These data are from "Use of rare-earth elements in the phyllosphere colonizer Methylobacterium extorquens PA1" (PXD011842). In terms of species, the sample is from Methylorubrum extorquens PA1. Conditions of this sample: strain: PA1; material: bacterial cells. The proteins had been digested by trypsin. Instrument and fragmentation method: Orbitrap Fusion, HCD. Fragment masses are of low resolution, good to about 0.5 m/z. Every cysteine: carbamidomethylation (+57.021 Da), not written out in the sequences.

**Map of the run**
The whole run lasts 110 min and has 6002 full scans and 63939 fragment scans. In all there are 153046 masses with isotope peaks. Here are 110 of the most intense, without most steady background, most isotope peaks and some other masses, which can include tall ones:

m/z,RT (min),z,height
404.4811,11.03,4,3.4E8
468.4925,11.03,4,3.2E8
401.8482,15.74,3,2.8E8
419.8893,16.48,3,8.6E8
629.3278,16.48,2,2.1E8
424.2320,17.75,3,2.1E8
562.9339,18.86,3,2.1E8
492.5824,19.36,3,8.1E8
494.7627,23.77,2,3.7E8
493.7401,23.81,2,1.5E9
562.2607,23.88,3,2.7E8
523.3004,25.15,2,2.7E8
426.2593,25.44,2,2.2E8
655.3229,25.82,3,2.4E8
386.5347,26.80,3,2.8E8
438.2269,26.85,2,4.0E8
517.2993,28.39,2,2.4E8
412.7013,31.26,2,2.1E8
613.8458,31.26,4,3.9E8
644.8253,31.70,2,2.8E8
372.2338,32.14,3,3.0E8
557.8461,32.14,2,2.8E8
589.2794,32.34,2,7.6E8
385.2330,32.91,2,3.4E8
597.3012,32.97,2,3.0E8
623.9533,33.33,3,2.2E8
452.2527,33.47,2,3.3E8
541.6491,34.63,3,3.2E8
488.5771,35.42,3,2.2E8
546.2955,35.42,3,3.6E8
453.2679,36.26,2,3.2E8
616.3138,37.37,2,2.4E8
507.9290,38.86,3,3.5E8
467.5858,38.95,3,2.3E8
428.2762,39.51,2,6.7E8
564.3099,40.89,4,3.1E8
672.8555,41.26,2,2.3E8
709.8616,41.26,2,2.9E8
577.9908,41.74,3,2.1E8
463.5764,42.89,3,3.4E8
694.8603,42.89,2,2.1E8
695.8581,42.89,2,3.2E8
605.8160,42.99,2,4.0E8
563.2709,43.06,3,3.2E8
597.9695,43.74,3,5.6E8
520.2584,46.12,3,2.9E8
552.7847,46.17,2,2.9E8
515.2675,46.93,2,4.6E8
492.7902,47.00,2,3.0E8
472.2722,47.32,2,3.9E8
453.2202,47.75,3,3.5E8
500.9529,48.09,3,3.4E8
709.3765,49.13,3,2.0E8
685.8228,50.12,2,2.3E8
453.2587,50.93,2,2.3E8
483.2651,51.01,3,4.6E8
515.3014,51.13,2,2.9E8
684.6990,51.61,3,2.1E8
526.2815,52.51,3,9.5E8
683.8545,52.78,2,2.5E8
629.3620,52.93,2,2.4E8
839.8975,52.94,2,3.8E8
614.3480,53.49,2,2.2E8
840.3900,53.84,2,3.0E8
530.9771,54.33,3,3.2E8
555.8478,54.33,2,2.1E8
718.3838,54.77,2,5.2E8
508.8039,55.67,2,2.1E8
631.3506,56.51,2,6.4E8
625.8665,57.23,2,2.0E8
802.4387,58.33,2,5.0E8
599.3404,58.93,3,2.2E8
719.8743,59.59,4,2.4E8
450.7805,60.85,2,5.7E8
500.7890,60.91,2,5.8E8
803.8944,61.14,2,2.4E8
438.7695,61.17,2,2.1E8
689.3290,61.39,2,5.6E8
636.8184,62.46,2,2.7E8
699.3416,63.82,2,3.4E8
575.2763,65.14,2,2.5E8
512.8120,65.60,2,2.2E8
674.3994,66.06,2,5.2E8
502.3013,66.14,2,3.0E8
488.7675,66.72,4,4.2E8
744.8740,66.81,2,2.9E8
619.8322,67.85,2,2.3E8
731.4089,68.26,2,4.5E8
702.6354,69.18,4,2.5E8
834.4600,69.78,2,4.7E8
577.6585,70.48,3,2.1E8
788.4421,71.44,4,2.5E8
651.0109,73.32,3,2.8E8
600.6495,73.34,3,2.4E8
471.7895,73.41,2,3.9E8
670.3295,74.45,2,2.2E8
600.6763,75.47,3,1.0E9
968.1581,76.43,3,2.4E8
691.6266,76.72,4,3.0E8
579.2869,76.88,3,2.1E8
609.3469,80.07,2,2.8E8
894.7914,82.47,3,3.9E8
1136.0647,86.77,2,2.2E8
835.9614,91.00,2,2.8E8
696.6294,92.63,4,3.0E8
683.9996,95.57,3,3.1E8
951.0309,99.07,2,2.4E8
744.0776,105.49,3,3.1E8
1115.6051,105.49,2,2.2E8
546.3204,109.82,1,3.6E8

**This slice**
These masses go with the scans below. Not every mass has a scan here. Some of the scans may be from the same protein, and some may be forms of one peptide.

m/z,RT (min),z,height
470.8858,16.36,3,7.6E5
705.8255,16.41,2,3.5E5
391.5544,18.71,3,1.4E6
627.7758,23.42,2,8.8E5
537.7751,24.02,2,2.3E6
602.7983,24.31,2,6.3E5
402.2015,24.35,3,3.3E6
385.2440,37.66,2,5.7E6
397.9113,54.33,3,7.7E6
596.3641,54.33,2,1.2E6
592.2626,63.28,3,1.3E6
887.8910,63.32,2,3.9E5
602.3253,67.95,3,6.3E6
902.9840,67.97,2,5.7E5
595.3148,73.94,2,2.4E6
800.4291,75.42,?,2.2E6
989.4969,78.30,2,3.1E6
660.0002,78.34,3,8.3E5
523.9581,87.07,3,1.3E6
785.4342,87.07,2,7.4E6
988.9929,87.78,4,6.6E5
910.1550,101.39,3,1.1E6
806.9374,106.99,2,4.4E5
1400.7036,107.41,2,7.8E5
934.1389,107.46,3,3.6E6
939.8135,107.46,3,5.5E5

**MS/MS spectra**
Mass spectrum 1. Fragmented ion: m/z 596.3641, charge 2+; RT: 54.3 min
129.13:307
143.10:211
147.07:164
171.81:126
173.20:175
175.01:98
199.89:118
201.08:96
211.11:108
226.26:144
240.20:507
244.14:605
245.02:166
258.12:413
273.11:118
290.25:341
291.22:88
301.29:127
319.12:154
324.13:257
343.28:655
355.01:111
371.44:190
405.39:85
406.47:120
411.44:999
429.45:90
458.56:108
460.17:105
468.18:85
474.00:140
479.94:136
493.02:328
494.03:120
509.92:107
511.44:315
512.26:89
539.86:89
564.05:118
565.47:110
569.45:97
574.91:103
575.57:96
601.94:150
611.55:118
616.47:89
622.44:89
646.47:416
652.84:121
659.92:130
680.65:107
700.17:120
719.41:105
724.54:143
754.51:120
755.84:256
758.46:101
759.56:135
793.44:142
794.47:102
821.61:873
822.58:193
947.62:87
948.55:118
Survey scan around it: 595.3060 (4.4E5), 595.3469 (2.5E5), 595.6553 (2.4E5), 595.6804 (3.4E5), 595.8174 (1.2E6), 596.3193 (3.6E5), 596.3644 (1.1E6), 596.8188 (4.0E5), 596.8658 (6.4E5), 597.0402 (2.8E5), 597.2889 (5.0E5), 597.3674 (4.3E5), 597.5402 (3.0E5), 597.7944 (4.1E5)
First choice: LSGLPLVIHSR
Reliability: confident
Not ruled out: none close
From: TatD family hydrolase (KEC54_23475, A0AAX3WCN9, Methylorubrum extorquens)
Fragment ions:
mz,ion
175.01,y1
611.55,y5
724.54,y6
821.61,y7
411.44,y7^2
539.86,y10^2
258.12,b3
371.44,b4
680.65,b7
793.44,b8
240.20,b3-H2O
173.20,a2
343.28,a4
468.18,b5 or y8^2
822.58,y7 iso1

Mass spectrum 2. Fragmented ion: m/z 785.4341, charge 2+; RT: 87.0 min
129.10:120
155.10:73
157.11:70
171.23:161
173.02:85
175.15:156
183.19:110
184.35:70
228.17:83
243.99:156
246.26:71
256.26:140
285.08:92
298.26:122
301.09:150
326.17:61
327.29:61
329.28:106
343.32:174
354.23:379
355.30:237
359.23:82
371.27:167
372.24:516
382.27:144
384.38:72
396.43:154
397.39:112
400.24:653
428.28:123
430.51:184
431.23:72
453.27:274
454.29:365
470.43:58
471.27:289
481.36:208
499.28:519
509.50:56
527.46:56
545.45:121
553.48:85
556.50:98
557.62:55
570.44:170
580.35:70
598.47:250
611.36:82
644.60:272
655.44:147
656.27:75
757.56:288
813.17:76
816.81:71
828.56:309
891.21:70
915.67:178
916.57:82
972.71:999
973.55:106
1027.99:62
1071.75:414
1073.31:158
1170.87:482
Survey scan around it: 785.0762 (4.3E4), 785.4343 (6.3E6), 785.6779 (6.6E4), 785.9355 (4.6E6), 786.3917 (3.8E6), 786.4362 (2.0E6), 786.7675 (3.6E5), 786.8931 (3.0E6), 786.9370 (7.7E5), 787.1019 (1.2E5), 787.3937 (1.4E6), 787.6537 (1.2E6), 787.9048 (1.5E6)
First choice: GADGVVVGSALVDALAR
Reliability: confident
Not ruled out: none close
From: Tryptophan synthase alpha chain (trpA, A9VWE9, Methylorubrum extorquens)
Fragment ions:
mz,ion
175.15,y1
246.26,y2
359.23,y3
430.51,y4
545.45,y5
644.60,y6
757.56,y7
828.56,y8
915.67,y9
972.71,y10
1071.75,y11
1170.87,y12
129.10,b2
243.99,b3
301.09,b4
400.24,b5
499.28,b6
598.47,b7
655.44,b8
157.11,y1-H2O
228.17,y2-H2O
382.27,b5-H2O
481.36,b6-H2O
580.35,b7-H2O
372.24,a5
471.27,a6
570.44,a7
656.27,b8 iso1
916.57,y9 iso1
973.55,y10 iso1

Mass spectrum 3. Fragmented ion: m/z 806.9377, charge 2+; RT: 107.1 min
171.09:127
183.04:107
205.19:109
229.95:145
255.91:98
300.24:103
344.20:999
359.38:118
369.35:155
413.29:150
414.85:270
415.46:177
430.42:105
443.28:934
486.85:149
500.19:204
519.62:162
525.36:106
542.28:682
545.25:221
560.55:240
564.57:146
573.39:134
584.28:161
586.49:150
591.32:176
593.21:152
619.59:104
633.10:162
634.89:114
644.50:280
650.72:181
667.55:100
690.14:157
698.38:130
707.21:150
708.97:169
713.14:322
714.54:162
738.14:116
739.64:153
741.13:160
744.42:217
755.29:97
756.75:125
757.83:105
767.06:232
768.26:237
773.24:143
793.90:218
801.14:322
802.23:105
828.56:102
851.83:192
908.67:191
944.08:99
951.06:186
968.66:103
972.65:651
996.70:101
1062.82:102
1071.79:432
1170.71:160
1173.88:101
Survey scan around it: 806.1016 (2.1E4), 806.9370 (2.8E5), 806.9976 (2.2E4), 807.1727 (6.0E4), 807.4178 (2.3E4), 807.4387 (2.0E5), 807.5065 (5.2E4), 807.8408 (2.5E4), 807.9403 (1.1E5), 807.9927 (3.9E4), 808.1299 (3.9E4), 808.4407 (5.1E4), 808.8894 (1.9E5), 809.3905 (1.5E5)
Compared with scan 2, this peptide measures about 43.01 Da heavier. Recurring here: scan 2's y3, y4, y5, y6, y8, y10, y11 and y12. Moved by the same mass: that scan's b4 to 344.20, b5 to 443.28, b6 to 542.28, b8 to 698.38.
First choice: (carb)-GADGVVVGSALVDALAR
Reliability: probable
Not ruled out: none close
From: Tryptophan synthase alpha chain (trpA, A9VWE9, Methylorubrum extorquens)
Fragment ions:
mz,ion
359.38,y3
430.42,y4
545.25,y5
644.50,y6
828.56,y8
414.85,y8^2
972.65,y10
486.85,y10^2
1071.79,y11
1170.71,y12
344.20,b4
443.28,b5
542.28,b6
698.38,b8
413.29,y4-NH3

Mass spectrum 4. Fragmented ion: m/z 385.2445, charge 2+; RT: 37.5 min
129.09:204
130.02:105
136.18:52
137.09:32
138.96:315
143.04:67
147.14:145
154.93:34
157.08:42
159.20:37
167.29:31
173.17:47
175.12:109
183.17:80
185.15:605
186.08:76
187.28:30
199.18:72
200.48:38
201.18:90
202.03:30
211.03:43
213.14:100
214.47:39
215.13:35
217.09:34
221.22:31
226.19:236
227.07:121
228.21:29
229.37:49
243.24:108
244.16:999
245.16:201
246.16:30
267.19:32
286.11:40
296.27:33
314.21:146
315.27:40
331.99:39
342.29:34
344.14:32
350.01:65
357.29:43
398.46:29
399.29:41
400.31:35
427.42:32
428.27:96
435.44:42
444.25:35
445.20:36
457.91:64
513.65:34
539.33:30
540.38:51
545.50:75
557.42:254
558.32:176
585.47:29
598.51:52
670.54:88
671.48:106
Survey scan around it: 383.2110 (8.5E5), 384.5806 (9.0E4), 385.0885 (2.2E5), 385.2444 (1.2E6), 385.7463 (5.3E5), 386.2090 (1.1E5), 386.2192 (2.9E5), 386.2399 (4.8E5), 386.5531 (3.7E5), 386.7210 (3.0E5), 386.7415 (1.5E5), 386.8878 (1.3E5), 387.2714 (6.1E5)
First choice: VLEALPK
Reliability: probable
Not ruled out: none close
From: Tryptophan synthase alpha chain (trpA, A9VWE9, Methylorubrum extorquens)
Fragment ions:
mz,ion
147.14,y1
244.16,y2
357.29,y3
428.27,y4
557.42,y5
670.54,y6
213.14,b2
342.29,b3
129.09,y1-H2O
226.19,y2-H2O
539.33,y5-H2O
185.15,a2
314.21,a3

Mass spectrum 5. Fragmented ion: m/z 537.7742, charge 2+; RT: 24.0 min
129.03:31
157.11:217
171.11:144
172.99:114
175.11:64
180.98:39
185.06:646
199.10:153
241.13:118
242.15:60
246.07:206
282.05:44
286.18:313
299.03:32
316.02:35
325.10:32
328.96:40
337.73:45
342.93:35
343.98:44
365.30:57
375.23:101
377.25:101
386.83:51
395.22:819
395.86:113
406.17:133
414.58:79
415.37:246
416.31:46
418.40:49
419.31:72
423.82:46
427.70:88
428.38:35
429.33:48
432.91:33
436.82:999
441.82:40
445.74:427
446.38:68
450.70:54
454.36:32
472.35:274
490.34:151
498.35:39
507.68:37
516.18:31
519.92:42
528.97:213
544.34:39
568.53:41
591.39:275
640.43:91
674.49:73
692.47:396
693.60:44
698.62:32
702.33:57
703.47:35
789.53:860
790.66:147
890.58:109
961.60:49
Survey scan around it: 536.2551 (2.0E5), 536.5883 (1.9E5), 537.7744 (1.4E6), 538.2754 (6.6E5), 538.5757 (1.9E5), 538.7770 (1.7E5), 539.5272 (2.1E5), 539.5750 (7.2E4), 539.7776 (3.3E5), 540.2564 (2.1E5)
First choice: LATPTTDEAR
Reliability: confident
Not ruled out: none close
From: Tryptophan synthase alpha chain (trpA, A9VWE9, Methylorubrum extorquens)
Fragment ions:
mz,ion
175.11,y1
246.07,y2
375.23,y3
490.34,y4
591.39,y5
692.47,y6
789.53,y7
395.22,y7^2
890.58,y8
445.74,y8^2
961.60,y9
185.06,b2
286.18,b3
674.49,y6-H2O
436.82,y8-H2O^2
365.30,b4-H2O
157.11,a2 or y1-H2O
472.35,y4-H2O or y9-H2O^2
528.97,precursor-H2O^2
693.60,y6 iso1
790.66,y7 iso1

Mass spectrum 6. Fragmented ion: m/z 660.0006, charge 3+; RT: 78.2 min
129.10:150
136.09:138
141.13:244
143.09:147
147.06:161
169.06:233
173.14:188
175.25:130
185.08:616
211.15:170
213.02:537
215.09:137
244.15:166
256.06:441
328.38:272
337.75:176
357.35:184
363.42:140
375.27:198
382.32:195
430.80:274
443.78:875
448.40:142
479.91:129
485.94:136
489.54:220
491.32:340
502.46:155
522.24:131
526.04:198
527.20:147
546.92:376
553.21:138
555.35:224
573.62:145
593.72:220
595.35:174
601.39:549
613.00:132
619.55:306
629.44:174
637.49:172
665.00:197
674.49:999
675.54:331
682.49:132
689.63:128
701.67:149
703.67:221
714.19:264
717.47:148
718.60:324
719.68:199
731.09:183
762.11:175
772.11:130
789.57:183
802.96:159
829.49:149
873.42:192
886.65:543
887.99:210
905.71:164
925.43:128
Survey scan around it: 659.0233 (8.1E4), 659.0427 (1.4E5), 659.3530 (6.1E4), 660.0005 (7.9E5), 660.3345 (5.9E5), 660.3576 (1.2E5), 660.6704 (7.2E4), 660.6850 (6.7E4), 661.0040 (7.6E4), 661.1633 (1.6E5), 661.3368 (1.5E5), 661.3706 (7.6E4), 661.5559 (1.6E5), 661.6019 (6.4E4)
First choice: AALVTYVMAGDPDPETSLK
Reliability: confident
Not ruled out: none close
From: Tryptophan synthase alpha chain (trpA, A9VWE9, Methylorubrum extorquens)
Fragment ions:
mz,ion
448.40,y4
674.49,y6
789.57,y7
886.65,y8
762.11,y14^2
619.55,b6
718.60,b7
489.54,b10^2
546.92,b11^2
701.67,b14^2
136.09,imm. Y
675.54,y6 iso1
719.68,b7 iso1

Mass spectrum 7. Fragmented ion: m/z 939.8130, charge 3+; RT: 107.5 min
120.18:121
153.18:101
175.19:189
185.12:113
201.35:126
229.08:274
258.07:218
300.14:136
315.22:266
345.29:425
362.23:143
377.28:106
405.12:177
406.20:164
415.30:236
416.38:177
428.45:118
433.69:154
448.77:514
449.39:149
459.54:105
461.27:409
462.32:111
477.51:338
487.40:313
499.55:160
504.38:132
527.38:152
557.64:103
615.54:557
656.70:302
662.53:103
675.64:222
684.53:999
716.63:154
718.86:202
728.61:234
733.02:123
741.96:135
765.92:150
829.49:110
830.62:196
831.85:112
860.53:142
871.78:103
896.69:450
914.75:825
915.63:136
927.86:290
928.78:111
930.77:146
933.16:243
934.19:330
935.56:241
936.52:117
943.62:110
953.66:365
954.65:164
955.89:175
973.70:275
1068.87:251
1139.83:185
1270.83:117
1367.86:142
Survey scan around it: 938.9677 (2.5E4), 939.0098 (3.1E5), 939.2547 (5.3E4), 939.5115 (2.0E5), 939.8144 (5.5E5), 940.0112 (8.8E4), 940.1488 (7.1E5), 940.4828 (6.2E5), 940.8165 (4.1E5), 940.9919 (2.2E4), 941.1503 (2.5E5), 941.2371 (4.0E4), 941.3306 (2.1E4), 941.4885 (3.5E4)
First choice: AGADIVEFGLPFTDPM(ox)ADGPAIQAAGLR selected as M+1
Reliability: possible
Not ruled out: AGADIVEFGLP(ox)FTDPMADGPAIQAAGLR selected as M+1 - unlikely
The fragments leave the site open.
From: Tryptophan synthase alpha chain (trpA, A9VWE9, Methylorubrum extorquens)
Fragment ions for the leading candidate:
mz,ion
175.19,y1
345.29,y3
416.38,y4
487.40,y5
615.54,y6
728.61,y7
896.69,y9
448.77,y9^2
953.66,y10
477.51,y10^2
1068.87,y11
1139.83,y12
315.22,b4
428.45,b5
527.38,b6
860.53,b9
973.70,b10
765.92,b15^2
830.62,b16-H2O^2
120.18,imm. F
954.65,y10 iso1

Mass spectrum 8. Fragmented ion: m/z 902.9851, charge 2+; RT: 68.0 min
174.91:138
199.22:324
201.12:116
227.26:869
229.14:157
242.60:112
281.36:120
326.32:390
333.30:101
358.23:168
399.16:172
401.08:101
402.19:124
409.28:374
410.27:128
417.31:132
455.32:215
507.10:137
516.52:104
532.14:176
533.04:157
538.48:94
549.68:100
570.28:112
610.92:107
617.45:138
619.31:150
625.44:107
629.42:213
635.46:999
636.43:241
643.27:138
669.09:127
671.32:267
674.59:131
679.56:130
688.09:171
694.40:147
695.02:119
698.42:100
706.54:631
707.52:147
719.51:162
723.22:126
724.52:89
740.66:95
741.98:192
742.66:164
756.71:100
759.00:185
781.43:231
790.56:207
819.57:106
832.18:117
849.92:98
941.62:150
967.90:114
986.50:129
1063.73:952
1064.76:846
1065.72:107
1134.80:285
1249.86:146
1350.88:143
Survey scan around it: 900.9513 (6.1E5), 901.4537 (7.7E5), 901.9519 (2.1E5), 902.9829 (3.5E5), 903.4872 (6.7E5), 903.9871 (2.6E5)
First choice: ILVETDAPFLAPEPHR
Reliability: confident
Not ruled out: none close
From: TatD family hydrolase (KEC54_23475, A0AAX3WCN9, Methylorubrum extorquens)
Fragment ions:
mz,ion
409.28,y3
635.46,y5
706.54,y6
819.57,y7
1063.73,y9
1134.80,y10
625.44,y11^2
1350.88,y12
740.66,y13^2
227.26,b2
326.32,b3
455.32,b4
671.32,b6
742.66,b7
986.50,b9
617.45,y5-H2O
724.52,b7-H2O
199.22,a2
538.48,y4 or b5-H2O
1249.86,y11 or b12-H2O
410.27,y3 iso1
636.43,y5 iso1
707.52,y6 iso1

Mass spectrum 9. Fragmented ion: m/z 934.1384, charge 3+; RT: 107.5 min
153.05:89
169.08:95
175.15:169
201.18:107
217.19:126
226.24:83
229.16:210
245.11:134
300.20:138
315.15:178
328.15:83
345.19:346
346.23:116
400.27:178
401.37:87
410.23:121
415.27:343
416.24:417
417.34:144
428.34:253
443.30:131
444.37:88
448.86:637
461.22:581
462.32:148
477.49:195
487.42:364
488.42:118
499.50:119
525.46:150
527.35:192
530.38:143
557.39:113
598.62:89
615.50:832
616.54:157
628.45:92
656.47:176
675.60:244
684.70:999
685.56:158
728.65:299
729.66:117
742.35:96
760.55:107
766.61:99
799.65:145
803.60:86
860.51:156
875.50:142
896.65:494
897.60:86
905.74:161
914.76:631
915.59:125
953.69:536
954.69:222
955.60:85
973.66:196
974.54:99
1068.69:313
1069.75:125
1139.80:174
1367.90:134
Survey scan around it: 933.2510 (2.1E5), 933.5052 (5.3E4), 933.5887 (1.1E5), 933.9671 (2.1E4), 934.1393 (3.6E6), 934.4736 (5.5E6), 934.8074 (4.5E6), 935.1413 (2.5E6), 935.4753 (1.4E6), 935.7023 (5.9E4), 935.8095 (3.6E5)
First choice: AGADIVEFGLPFTDPMADGPAIQAAGLR
Reliability: confident
Not ruled out: none close
From: Tryptophan synthase alpha chain (trpA, A9VWE9, Methylorubrum extorquens)
Fragment ions:
mz,ion
175.15,y1
345.19,y3
416.24,y4
487.42,y5
615.50,y6
728.65,y7
799.65,y8
896.65,y9
448.86,y9^2
953.69,y10
477.49,y10^2
1068.69,y11
1139.80,y12
1367.90,y14
684.70,y14^2
742.35,y15^2
914.76,y18^2
315.15,b4
428.34,b5
527.35,b6
656.47,b7
803.60,b8
860.51,b9
973.66,b10
675.60,y14-H2O^2
905.74,y18-H2O^2
410.23,b5-H2O
628.45,a7
417.34,y4 iso1
488.42,y5 iso1
616.54,y6 iso1
729.66,y7 iso1
897.60,y9 iso1
954.69,y10 iso1
974.54,b10 iso1
1069.75,y11 iso1

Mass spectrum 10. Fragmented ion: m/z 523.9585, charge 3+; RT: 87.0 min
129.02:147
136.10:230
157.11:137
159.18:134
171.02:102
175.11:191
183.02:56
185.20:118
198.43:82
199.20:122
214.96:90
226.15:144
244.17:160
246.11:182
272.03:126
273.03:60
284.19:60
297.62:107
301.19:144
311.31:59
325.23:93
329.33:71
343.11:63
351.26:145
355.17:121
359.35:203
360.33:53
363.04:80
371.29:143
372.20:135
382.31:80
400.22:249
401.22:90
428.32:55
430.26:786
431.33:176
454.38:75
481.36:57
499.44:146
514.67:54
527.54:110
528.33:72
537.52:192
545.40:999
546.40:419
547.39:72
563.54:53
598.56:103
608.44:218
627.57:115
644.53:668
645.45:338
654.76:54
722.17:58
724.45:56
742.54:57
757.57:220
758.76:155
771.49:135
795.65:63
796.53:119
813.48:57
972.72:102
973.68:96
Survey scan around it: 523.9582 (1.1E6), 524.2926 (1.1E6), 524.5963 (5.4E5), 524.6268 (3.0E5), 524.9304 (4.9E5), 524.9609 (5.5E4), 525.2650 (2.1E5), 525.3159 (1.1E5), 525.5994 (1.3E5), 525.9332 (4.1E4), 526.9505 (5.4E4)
Same neutral mass as scan 2, in a different charge state and at about the same time. Shared peaks include scan 2's y1, y2, y3, y4, y5, y6, y7 and y10.
First choice: GADGVVVGSALVDALAR
Reliability: confident
Not ruled out: none close
From: Tryptophan synthase alpha chain (trpA, A9VWE9, Methylorubrum extorquens)
Fragment ions:
mz,ion
175.11,y1
246.11,y2
359.35,y3
430.26,y4
545.40,y5
644.53,y6
757.57,y7
972.72,y10
129.02,b2
244.17,b3
301.19,b4
400.22,b5
499.44,b6
598.56,b7
742.54,b9
813.48,b10
157.11,y1-H2O
226.15,b3-H2O
382.31,b5-H2O
481.36,b6-H2O
724.45,b9-H2O
360.33,y3 iso1
401.22,b5 iso1
431.33,y4 iso1
546.40,y5 iso1
645.45,y6 iso1

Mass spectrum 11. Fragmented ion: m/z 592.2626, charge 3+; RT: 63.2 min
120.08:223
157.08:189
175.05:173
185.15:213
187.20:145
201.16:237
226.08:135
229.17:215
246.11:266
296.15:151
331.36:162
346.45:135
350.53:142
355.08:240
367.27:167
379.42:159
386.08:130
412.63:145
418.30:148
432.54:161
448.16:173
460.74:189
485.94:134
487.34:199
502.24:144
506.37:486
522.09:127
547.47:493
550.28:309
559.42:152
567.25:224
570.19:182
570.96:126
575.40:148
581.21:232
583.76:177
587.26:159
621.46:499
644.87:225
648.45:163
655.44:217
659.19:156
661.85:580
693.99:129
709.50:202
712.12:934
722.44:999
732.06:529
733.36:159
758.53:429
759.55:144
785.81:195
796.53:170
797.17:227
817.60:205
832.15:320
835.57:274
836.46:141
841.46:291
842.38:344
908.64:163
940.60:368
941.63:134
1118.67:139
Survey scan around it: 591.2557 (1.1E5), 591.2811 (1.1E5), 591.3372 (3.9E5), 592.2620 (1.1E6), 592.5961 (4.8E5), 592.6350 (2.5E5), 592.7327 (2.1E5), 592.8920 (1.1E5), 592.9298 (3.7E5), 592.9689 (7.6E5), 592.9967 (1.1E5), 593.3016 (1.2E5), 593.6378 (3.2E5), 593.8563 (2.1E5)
First choice: DADAHMEAVLTDEMAR
Reliability: confident
Not ruled out: none close
From: TatD family hydrolase (KEC54_23475, A0AAX3WCN9, Methylorubrum extorquens)
Fragment ions:
mz,ion
175.05,y1
246.11,y2
506.37,y4
621.46,y5
722.44,y6
835.57,y7
187.20,b2
841.46,b8
940.60,b9
229.17,y2-NH3
817.60,y7-H2O
836.46,y7 iso1
941.63,b9 iso1

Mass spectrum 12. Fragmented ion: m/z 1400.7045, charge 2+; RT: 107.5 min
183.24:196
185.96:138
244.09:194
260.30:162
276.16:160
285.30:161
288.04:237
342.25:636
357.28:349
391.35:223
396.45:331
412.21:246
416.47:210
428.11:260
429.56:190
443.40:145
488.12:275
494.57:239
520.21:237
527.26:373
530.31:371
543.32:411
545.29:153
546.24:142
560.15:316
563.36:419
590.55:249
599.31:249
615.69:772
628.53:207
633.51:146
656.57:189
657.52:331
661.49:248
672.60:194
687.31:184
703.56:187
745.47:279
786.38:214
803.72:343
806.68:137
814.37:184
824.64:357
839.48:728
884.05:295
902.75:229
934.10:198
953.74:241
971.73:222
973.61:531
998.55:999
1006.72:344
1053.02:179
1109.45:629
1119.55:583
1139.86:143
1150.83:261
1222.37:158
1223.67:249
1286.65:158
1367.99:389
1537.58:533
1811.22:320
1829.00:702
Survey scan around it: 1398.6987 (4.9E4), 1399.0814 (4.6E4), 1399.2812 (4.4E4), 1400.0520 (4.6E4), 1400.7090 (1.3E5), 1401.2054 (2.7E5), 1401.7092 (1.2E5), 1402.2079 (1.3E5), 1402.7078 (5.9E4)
The same neutral mass as scan 9, at another charge and at about the same time. Shared peaks include that scan's b7, b8, b10, y4, y6, y10, y12 and y14.
First choice: AGADIVEFGLPFTDPMADGPAIQAAGLR
Reliability: probable
Not ruled out: none close
From: Tryptophan synthase alpha chain (trpA, A9VWE9, Methylorubrum extorquens)
Fragment ions:
mz,ion
416.47,y4
615.69,y6
953.74,y10
1139.86,y12
1367.99,y14
527.26,b6
656.57,b7
803.72,b8
973.61,b10
628.53,a7

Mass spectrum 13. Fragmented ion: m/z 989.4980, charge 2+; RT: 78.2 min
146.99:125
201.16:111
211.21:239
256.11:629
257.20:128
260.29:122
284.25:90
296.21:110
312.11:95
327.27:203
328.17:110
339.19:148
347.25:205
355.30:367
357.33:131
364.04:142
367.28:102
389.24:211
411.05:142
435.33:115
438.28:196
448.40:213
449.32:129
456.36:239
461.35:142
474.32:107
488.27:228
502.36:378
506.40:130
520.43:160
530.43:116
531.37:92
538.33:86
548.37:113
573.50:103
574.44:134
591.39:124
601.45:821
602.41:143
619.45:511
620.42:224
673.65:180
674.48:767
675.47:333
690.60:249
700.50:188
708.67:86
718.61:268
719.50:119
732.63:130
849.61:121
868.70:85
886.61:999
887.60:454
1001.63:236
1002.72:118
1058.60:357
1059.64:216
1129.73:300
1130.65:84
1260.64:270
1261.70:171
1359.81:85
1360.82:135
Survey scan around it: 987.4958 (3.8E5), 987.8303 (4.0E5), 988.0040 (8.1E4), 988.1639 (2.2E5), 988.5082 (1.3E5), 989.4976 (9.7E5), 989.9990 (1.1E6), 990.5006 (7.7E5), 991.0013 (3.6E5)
Same neutral mass as scan 6, in a different charge state and at about the same time. Shared peaks include scan 6's b6, b7, y4, y6 and y8.
First choice: AALVTYVMAGDPDPETSLK
Reliability: confident
Not ruled out: none close
From: Tryptophan synthase alpha chain (trpA, A9VWE9, Methylorubrum extorquens)
Fragment ions:
mz,ion
260.29,y2
347.25,y3
448.40,y4
674.48,y6
886.61,y8
1001.63,y9
1058.60,y10
1129.73,y11
1260.64,y12
1359.81,y13
256.11,b3
355.30,b4
456.36,b5
619.45,b6
718.61,b7
849.61,b8
438.28,b5-H2O
601.45,b6-H2O
700.50,b7-H2O
327.27,a4
591.39,a6
690.60,a7
602.41,b6-H2O iso1
620.42,b6 iso1
675.47,y6 iso1
719.50,b7 iso1
887.60,y8 iso1
1002.72,y9 iso1
1059.64,y10 iso1
1130.65,y11 iso1
1261.70,y12 iso1

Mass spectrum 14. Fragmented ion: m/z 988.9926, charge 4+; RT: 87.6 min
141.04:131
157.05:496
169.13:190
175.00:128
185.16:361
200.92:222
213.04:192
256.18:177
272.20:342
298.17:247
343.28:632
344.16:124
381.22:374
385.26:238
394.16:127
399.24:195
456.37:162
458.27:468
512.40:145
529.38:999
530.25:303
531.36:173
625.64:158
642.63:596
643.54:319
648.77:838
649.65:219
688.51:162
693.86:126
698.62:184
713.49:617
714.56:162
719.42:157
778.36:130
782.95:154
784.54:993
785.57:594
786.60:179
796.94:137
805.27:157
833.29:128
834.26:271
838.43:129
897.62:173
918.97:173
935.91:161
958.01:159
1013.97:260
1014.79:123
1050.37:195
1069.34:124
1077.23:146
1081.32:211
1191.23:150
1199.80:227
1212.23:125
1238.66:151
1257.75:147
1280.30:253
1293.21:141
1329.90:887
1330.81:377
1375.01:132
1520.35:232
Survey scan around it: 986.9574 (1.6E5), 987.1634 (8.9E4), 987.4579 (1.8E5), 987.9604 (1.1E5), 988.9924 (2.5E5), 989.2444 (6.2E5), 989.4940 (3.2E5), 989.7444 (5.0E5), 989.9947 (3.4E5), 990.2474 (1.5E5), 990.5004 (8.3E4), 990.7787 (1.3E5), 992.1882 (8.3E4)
First choice: ALAEANAAVWYTVGTHPHGAAEEPDVPAETIAALADAPR
Reliability: probable
Not ruled out: none close
From: TatD family hydrolase (KEC54_23475, A0AAX3WCN9, Methylorubrum extorquens)
Fragment ions:
mz,ion
272.20,y2
343.28,y3
458.27,y4
529.38,y5
713.49,y7
784.54,y8
897.62,y9
185.16,b2
256.18,b3
385.26,b4
456.37,b5
1280.30,b25^2
1329.90,b26^2
512.40,y5-NH3
157.05,a2 or y1-H2O
1081.32,y31^3 or b32^3
530.25,y5 iso1
714.56,y7 iso1
785.57,y8 iso1

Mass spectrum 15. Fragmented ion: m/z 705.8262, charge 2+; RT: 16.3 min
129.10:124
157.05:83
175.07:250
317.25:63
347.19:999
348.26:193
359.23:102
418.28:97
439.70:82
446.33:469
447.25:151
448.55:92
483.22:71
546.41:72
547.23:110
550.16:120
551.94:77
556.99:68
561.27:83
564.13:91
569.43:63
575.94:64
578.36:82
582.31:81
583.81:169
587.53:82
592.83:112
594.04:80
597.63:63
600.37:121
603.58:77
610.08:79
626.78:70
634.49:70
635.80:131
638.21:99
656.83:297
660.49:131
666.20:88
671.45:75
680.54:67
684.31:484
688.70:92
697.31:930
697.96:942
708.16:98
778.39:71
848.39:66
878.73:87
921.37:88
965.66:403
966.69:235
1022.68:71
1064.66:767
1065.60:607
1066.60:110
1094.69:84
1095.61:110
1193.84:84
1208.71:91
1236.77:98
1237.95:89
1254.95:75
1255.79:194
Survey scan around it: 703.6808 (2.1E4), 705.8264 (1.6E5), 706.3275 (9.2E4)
First choice: RCEPAYTADTAR
Reliability: confident
Not ruled out: none close
From: TatD family hydrolase (KEC54_23475, A0AAX3WCN9, Methylorubrum extorquens)
Fragment ions:
mz,ion
175.07,y1
347.19,y3
634.49,y6
965.66,y9
483.22,y9^2
1094.69,y10
317.25,b2
446.33,b3
878.73,b7
1064.66,b9
1236.77,b11
129.10,a1
418.28,a3
1208.71,a11
697.31,precursor-H2O^2
447.25,b3 iso1
966.69,y9 iso1
1065.60,b9 iso1
1237.95,b11 iso1

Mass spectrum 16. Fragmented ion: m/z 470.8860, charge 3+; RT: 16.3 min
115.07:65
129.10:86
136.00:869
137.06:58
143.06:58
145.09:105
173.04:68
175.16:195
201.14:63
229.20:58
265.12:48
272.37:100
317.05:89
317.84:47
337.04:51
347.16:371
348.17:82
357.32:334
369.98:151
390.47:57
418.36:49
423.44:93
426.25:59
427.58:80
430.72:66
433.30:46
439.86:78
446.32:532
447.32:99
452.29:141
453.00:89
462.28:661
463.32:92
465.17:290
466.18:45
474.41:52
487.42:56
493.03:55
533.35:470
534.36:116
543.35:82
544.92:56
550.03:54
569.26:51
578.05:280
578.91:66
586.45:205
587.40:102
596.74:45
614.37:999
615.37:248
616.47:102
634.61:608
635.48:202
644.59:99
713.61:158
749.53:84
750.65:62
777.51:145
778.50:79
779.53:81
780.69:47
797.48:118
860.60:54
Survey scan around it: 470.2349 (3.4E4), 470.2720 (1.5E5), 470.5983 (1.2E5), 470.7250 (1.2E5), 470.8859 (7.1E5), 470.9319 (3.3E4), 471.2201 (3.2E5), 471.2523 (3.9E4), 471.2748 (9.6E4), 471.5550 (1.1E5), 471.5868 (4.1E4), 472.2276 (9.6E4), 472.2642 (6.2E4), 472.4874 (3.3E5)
Same neutral mass as scan 15, at another charge and at about the same time. Recurring here: that scan's b3, y1 and y3.
First choice: RCEPAYTADTAR
Reliability: confident
Not ruled out: none close
From: TatD family hydrolase (KEC54_23475, A0AAX3WCN9, Methylorubrum extorquens)
Fragment ions:
mz,ion
175.16,y1
347.16,y3
462.28,y4
533.35,y5
797.48,y7
446.32,b3
543.35,b4
272.37,b4^2
614.37,b5
777.51,b6
439.86,b7^2
229.20,y2-NH3
418.36,a3
465.17,precursor-H2O^3
136.00,imm. Y
447.32,b3 iso1
463.32,y4 iso1
534.36,y5 iso1
615.37,b5 iso1
778.50,b6 iso1

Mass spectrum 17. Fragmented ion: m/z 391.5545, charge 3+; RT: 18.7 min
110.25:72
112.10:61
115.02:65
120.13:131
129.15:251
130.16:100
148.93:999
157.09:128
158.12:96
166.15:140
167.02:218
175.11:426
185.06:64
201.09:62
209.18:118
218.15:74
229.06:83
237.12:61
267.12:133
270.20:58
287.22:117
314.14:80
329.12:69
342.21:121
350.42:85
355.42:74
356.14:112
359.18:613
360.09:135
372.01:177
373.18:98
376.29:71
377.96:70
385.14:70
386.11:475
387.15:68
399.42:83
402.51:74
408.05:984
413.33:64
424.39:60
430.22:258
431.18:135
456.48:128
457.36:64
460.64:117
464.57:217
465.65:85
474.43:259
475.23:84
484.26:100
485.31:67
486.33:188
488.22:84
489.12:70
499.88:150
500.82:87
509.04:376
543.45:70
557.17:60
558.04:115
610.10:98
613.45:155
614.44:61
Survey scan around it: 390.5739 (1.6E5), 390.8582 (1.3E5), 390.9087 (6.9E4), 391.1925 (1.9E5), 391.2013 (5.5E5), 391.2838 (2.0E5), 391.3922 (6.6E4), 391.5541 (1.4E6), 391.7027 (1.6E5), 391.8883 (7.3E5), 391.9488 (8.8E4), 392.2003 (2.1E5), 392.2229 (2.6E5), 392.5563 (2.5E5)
First choice: RSDALRDIAR
Reliability: confident
Not ruled out: none close
From: TatD family hydrolase (KEC54_23475, A0AAX3WCN9, Methylorubrum extorquens)
Fragment ions:
mz,ion
175.11,y1
509.04,y9^2
430.22,b4
350.42,b6^2
157.09,y1-H2O
129.15,a1
342.21,y3-NH3 or b3-NH3
359.18,b3 or y3
408.05,y7^2 or b7^2
499.88,b9^2 or y9-H2O^2

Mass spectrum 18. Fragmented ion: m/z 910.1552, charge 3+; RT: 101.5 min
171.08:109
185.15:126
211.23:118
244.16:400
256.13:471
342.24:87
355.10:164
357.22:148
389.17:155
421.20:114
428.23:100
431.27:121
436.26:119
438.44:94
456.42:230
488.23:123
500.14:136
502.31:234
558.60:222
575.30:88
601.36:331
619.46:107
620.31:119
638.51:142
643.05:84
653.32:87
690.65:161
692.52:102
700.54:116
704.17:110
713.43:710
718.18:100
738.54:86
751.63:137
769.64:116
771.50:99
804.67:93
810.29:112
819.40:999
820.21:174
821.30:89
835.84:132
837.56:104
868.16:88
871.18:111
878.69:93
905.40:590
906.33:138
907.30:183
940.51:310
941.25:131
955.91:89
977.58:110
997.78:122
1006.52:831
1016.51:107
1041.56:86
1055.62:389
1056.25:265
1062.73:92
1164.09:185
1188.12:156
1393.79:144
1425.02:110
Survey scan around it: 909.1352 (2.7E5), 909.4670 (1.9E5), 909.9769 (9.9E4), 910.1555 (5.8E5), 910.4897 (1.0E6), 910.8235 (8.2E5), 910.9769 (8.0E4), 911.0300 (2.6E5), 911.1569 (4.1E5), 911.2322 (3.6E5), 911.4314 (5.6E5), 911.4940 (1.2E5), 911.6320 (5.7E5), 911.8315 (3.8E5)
Against scan 13, the neutral mass is about 750.46 Da heavier. Recurring here: that scan's b3, b4 and b6.
First choice: AALVTYVMAGDPDPETSLKVLEALPK
Reliability: confident
Not ruled out: none close
From: Tryptophan synthase alpha chain (trpA, A9VWE9, Methylorubrum extorquens)
Fragment ions:
mz,ion
244.16,y2
357.22,y3
428.23,y4
819.40,y15^2
905.40,y17^2
940.51,y18^2
1006.52,y19^2
1055.62,y20^2
256.13,b3
355.10,b4
619.46,b6
977.58,b10
601.36,b6-H2O
692.52,b14-H2O^2

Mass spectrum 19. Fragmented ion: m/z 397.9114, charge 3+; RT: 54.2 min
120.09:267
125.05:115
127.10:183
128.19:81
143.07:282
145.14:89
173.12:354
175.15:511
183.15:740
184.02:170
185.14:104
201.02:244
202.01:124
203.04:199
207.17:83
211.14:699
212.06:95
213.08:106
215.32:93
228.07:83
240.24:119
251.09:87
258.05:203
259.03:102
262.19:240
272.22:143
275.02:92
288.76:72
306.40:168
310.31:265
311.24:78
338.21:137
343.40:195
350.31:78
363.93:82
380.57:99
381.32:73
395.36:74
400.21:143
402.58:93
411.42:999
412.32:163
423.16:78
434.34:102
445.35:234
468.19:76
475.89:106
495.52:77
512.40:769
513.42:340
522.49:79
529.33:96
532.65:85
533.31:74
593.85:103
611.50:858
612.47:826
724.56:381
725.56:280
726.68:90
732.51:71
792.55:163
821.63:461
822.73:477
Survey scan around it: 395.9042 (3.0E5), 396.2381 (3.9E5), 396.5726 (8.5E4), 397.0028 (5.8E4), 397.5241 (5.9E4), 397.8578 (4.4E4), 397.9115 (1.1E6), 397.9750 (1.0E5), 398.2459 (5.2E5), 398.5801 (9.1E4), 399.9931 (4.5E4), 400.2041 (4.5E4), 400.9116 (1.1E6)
Same neutral mass as scan 1, at another charge and at about the same time. Recurring here: scan 1's b3, y1, y5, y6, y7 and y7^2.
First choice: LSGLPLVIHSR
Reliability: confident
Not ruled out: none close
From: TatD family hydrolase (KEC54_23475, A0AAX3WCN9, Methylorubrum extorquens)
Fragment ions:
mz,ion
175.15,y1
262.19,y2
512.40,y4
611.50,y5
306.40,y5^2
724.56,y6
821.63,y7
411.42,y7^2
201.02,b2
258.05,b3
183.15,b2-H2O
240.24,b3-H2O
173.12,a2
513.42,y4 iso1

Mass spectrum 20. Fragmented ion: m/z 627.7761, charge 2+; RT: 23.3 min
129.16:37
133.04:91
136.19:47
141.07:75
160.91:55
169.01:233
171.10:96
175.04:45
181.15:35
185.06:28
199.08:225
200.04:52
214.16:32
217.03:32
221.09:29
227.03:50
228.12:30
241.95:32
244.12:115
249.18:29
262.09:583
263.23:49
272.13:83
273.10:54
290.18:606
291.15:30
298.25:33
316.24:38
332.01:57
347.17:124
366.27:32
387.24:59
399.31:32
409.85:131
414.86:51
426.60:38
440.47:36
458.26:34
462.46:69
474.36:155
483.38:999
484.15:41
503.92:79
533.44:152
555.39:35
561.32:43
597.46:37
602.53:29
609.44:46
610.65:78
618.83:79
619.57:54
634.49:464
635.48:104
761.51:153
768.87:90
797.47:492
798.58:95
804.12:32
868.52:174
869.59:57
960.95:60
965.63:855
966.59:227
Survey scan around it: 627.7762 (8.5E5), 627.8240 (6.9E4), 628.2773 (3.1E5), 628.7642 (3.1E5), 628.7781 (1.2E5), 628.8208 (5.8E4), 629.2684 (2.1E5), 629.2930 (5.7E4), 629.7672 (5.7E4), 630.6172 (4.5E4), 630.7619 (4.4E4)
Relative to scan 16, the neutral mass is about 156.10 Da lighter. The peaks in common include scan 16's y3, y4, y5 and y7. Moved by the same mass: scan 16's b3 to 290.18 (b2 here), b4 to 387.24 (b3 here), b5 to 458.26 (b4 here).
First choice: CEPAYTADTAR
Reliability: confident
Not ruled out: none close
From: TatD family hydrolase (KEC54_23475, A0AAX3WCN9, Methylorubrum extorquens)
Fragment ions:
mz,ion
347.17,y3
462.46,y4
533.44,y5
634.49,y6
797.47,y7
399.31,y7^2
868.52,y8
965.63,y9
483.38,y9^2
290.18,b2
387.24,b3
458.26,b4
474.36,y9-H2O^2
272.13,b2-H2O
133.04,a1
262.09,a2
136.19,imm. Y
635.48,y6 iso1
798.58,y7 iso1
869.59,y8 iso1
966.59,y9 iso1

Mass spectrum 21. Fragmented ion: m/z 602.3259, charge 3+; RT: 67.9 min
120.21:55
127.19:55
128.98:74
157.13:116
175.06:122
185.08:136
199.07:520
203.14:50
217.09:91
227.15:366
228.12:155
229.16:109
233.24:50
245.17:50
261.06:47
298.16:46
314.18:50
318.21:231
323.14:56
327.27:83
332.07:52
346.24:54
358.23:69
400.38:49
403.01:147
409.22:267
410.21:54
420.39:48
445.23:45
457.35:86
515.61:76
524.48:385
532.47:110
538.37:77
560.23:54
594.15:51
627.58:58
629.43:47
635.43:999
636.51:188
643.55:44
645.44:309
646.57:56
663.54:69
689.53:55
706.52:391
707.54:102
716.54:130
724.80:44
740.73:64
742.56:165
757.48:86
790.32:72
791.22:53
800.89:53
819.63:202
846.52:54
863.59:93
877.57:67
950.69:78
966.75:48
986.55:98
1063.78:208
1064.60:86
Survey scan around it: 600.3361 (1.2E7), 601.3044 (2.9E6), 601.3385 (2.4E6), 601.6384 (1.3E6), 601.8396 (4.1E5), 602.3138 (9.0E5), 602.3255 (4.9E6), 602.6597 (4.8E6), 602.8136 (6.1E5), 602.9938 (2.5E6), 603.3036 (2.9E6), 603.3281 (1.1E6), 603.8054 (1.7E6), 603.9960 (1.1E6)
The same neutral mass as scan 8, in a different charge state and at about the same time. Recurring here: that scan's b7, b9, y3, y5, y6, y7, y9 and y13^2.
First choice: ILVETDAPFLAPEPHR
Reliability: confident
Not ruled out: none close
From: TatD family hydrolase (KEC54_23475, A0AAX3WCN9, Methylorubrum extorquens)
Fragment ions:
mz,ion
175.06,y1
409.22,y3
635.43,y5
318.21,y5^2
706.52,y6
819.63,y7
966.75,y8
1063.78,y9
532.47,y9^2
740.73,y13^2
846.52,y15^2
227.15,b2
742.56,b7
420.39,b8^2
986.55,b9
199.07,a2
120.21,imm. F
410.21,y3 iso1
636.51,y5 iso1
707.54,y6 iso1
1064.60,y9 iso1

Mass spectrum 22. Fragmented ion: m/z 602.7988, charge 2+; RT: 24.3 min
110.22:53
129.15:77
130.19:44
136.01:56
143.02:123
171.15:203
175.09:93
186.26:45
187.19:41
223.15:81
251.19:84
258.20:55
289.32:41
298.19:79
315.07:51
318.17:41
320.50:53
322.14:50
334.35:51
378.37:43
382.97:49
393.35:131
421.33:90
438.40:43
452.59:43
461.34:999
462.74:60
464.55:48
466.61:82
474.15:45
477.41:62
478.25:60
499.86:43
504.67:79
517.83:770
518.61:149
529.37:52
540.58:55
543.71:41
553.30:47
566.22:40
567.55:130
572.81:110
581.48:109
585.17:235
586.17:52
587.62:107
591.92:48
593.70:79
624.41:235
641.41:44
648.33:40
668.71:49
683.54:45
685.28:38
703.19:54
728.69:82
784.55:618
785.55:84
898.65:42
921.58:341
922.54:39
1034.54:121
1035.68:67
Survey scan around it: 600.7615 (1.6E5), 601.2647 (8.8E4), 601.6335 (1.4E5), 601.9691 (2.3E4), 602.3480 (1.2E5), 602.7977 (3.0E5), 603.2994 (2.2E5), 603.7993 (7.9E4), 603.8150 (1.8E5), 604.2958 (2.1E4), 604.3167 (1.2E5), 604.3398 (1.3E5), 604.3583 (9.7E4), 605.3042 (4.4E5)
First choice: AVLHCFSSGAR
Reliability: confident
Not ruled out: none close
From: TatD family hydrolase (KEC54_23475, A0AAX3WCN9, Methylorubrum extorquens)
Fragment ions:
mz,ion
175.09,y1
477.41,y5
624.41,y6
784.55,y7
921.58,y8
461.34,y8^2
1034.54,y9
517.83,y9^2
567.55,y10^2
171.15,b2
421.33,b4
581.48,b5
728.69,b6
143.02,a2
393.35,a4
110.22,imm. H
785.55,y7 iso1
922.54,y8 iso1
1035.68,y9 iso1

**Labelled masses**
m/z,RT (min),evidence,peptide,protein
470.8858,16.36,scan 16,RCEPAYTADTAR,TatD family hydrolase (A0AAX3WCN9)
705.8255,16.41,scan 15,RCEPAYTADTAR,TatD family hydrolase (A0AAX3WCN9)
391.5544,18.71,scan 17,RSDALRDIAR,TatD family hydrolase (A0AAX3WCN9)
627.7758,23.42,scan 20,CEPAYTADTAR,TatD family hydrolase (A0AAX3WCN9)
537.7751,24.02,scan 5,LATPTTDEAR,trpA
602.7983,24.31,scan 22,AVLHCFSSGAR,TatD family hydrolase (A0AAX3WCN9)
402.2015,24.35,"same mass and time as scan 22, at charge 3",AVLHCFSSGAR,TatD family hydrolase (A0AAX3WCN9)
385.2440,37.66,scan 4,VLEALPK,trpA
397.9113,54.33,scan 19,LSGLPLVIHSR,TatD family hydrolase (A0AAX3WCN9)
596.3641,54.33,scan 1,LSGLPLVIHSR,TatD family hydrolase (A0AAX3WCN9)
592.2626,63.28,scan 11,DADAHMEAVLTDEMAR,TatD family hydrolase (A0AAX3WCN9)
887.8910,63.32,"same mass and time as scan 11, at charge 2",DADAHMEAVLTDEMAR,TatD family hydrolase (A0AAX3WCN9)
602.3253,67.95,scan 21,ILVETDAPFLAPEPHR,TatD family hydrolase (A0AAX3WCN9)
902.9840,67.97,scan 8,ILVETDAPFLAPEPHR,TatD family hydrolase (A0AAX3WCN9)
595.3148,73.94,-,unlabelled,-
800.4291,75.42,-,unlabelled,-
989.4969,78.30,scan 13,AALVTYVMAGDPDPETSLK,trpA
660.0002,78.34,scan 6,AALVTYVMAGDPDPETSLK,trpA
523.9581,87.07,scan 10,GADGVVVGSALVDALAR,trpA
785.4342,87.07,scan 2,GADGVVVGSALVDALAR,trpA
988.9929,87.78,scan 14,ALAEANAAVWYTVGTHPHGAAEEPDVPAETIAALADAPR,TatD family hydrolase (A0AAX3WCN9)
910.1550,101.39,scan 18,AALVTYVMAGDPDPETSLKVLEALPK,trpA
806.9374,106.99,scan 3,(carb)-GADGVVVGSALVDALAR,trpA
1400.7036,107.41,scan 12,AGADIVEFGLPFTDPMADGPAIQAAGLR,trpA
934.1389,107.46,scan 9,AGADIVEFGLPFTDPMADGPAIQAAGLR,trpA
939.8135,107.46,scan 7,AGADIVEFGLPFTDPM(ox)ADGPAIQAAGLR selected as M+1 (site uncertain),trpA

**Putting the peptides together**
- Scans 1, 8, 11, 14, 15, 16, 17, 19, 20, 21 and 22: 8 peptides of TatD family hydrolase (KEC54_23475, A0AAX3WCN9, Methylorubrum extorquens). These scans cover residues 48-86, 121-147, 152-162, 184-193, 200-215 and 218-229 of its 265 residues.
- Scans 2, 3, 4, 5, 6, 7, 9, 10, 12, 13 and 18: 6 peptides of Tryptophan synthase alpha chain (trpA, A9VWE9, Methylorubrum extorquens). These scans cover residues 18-71, 154-163 and 227-243 of its 280 residues.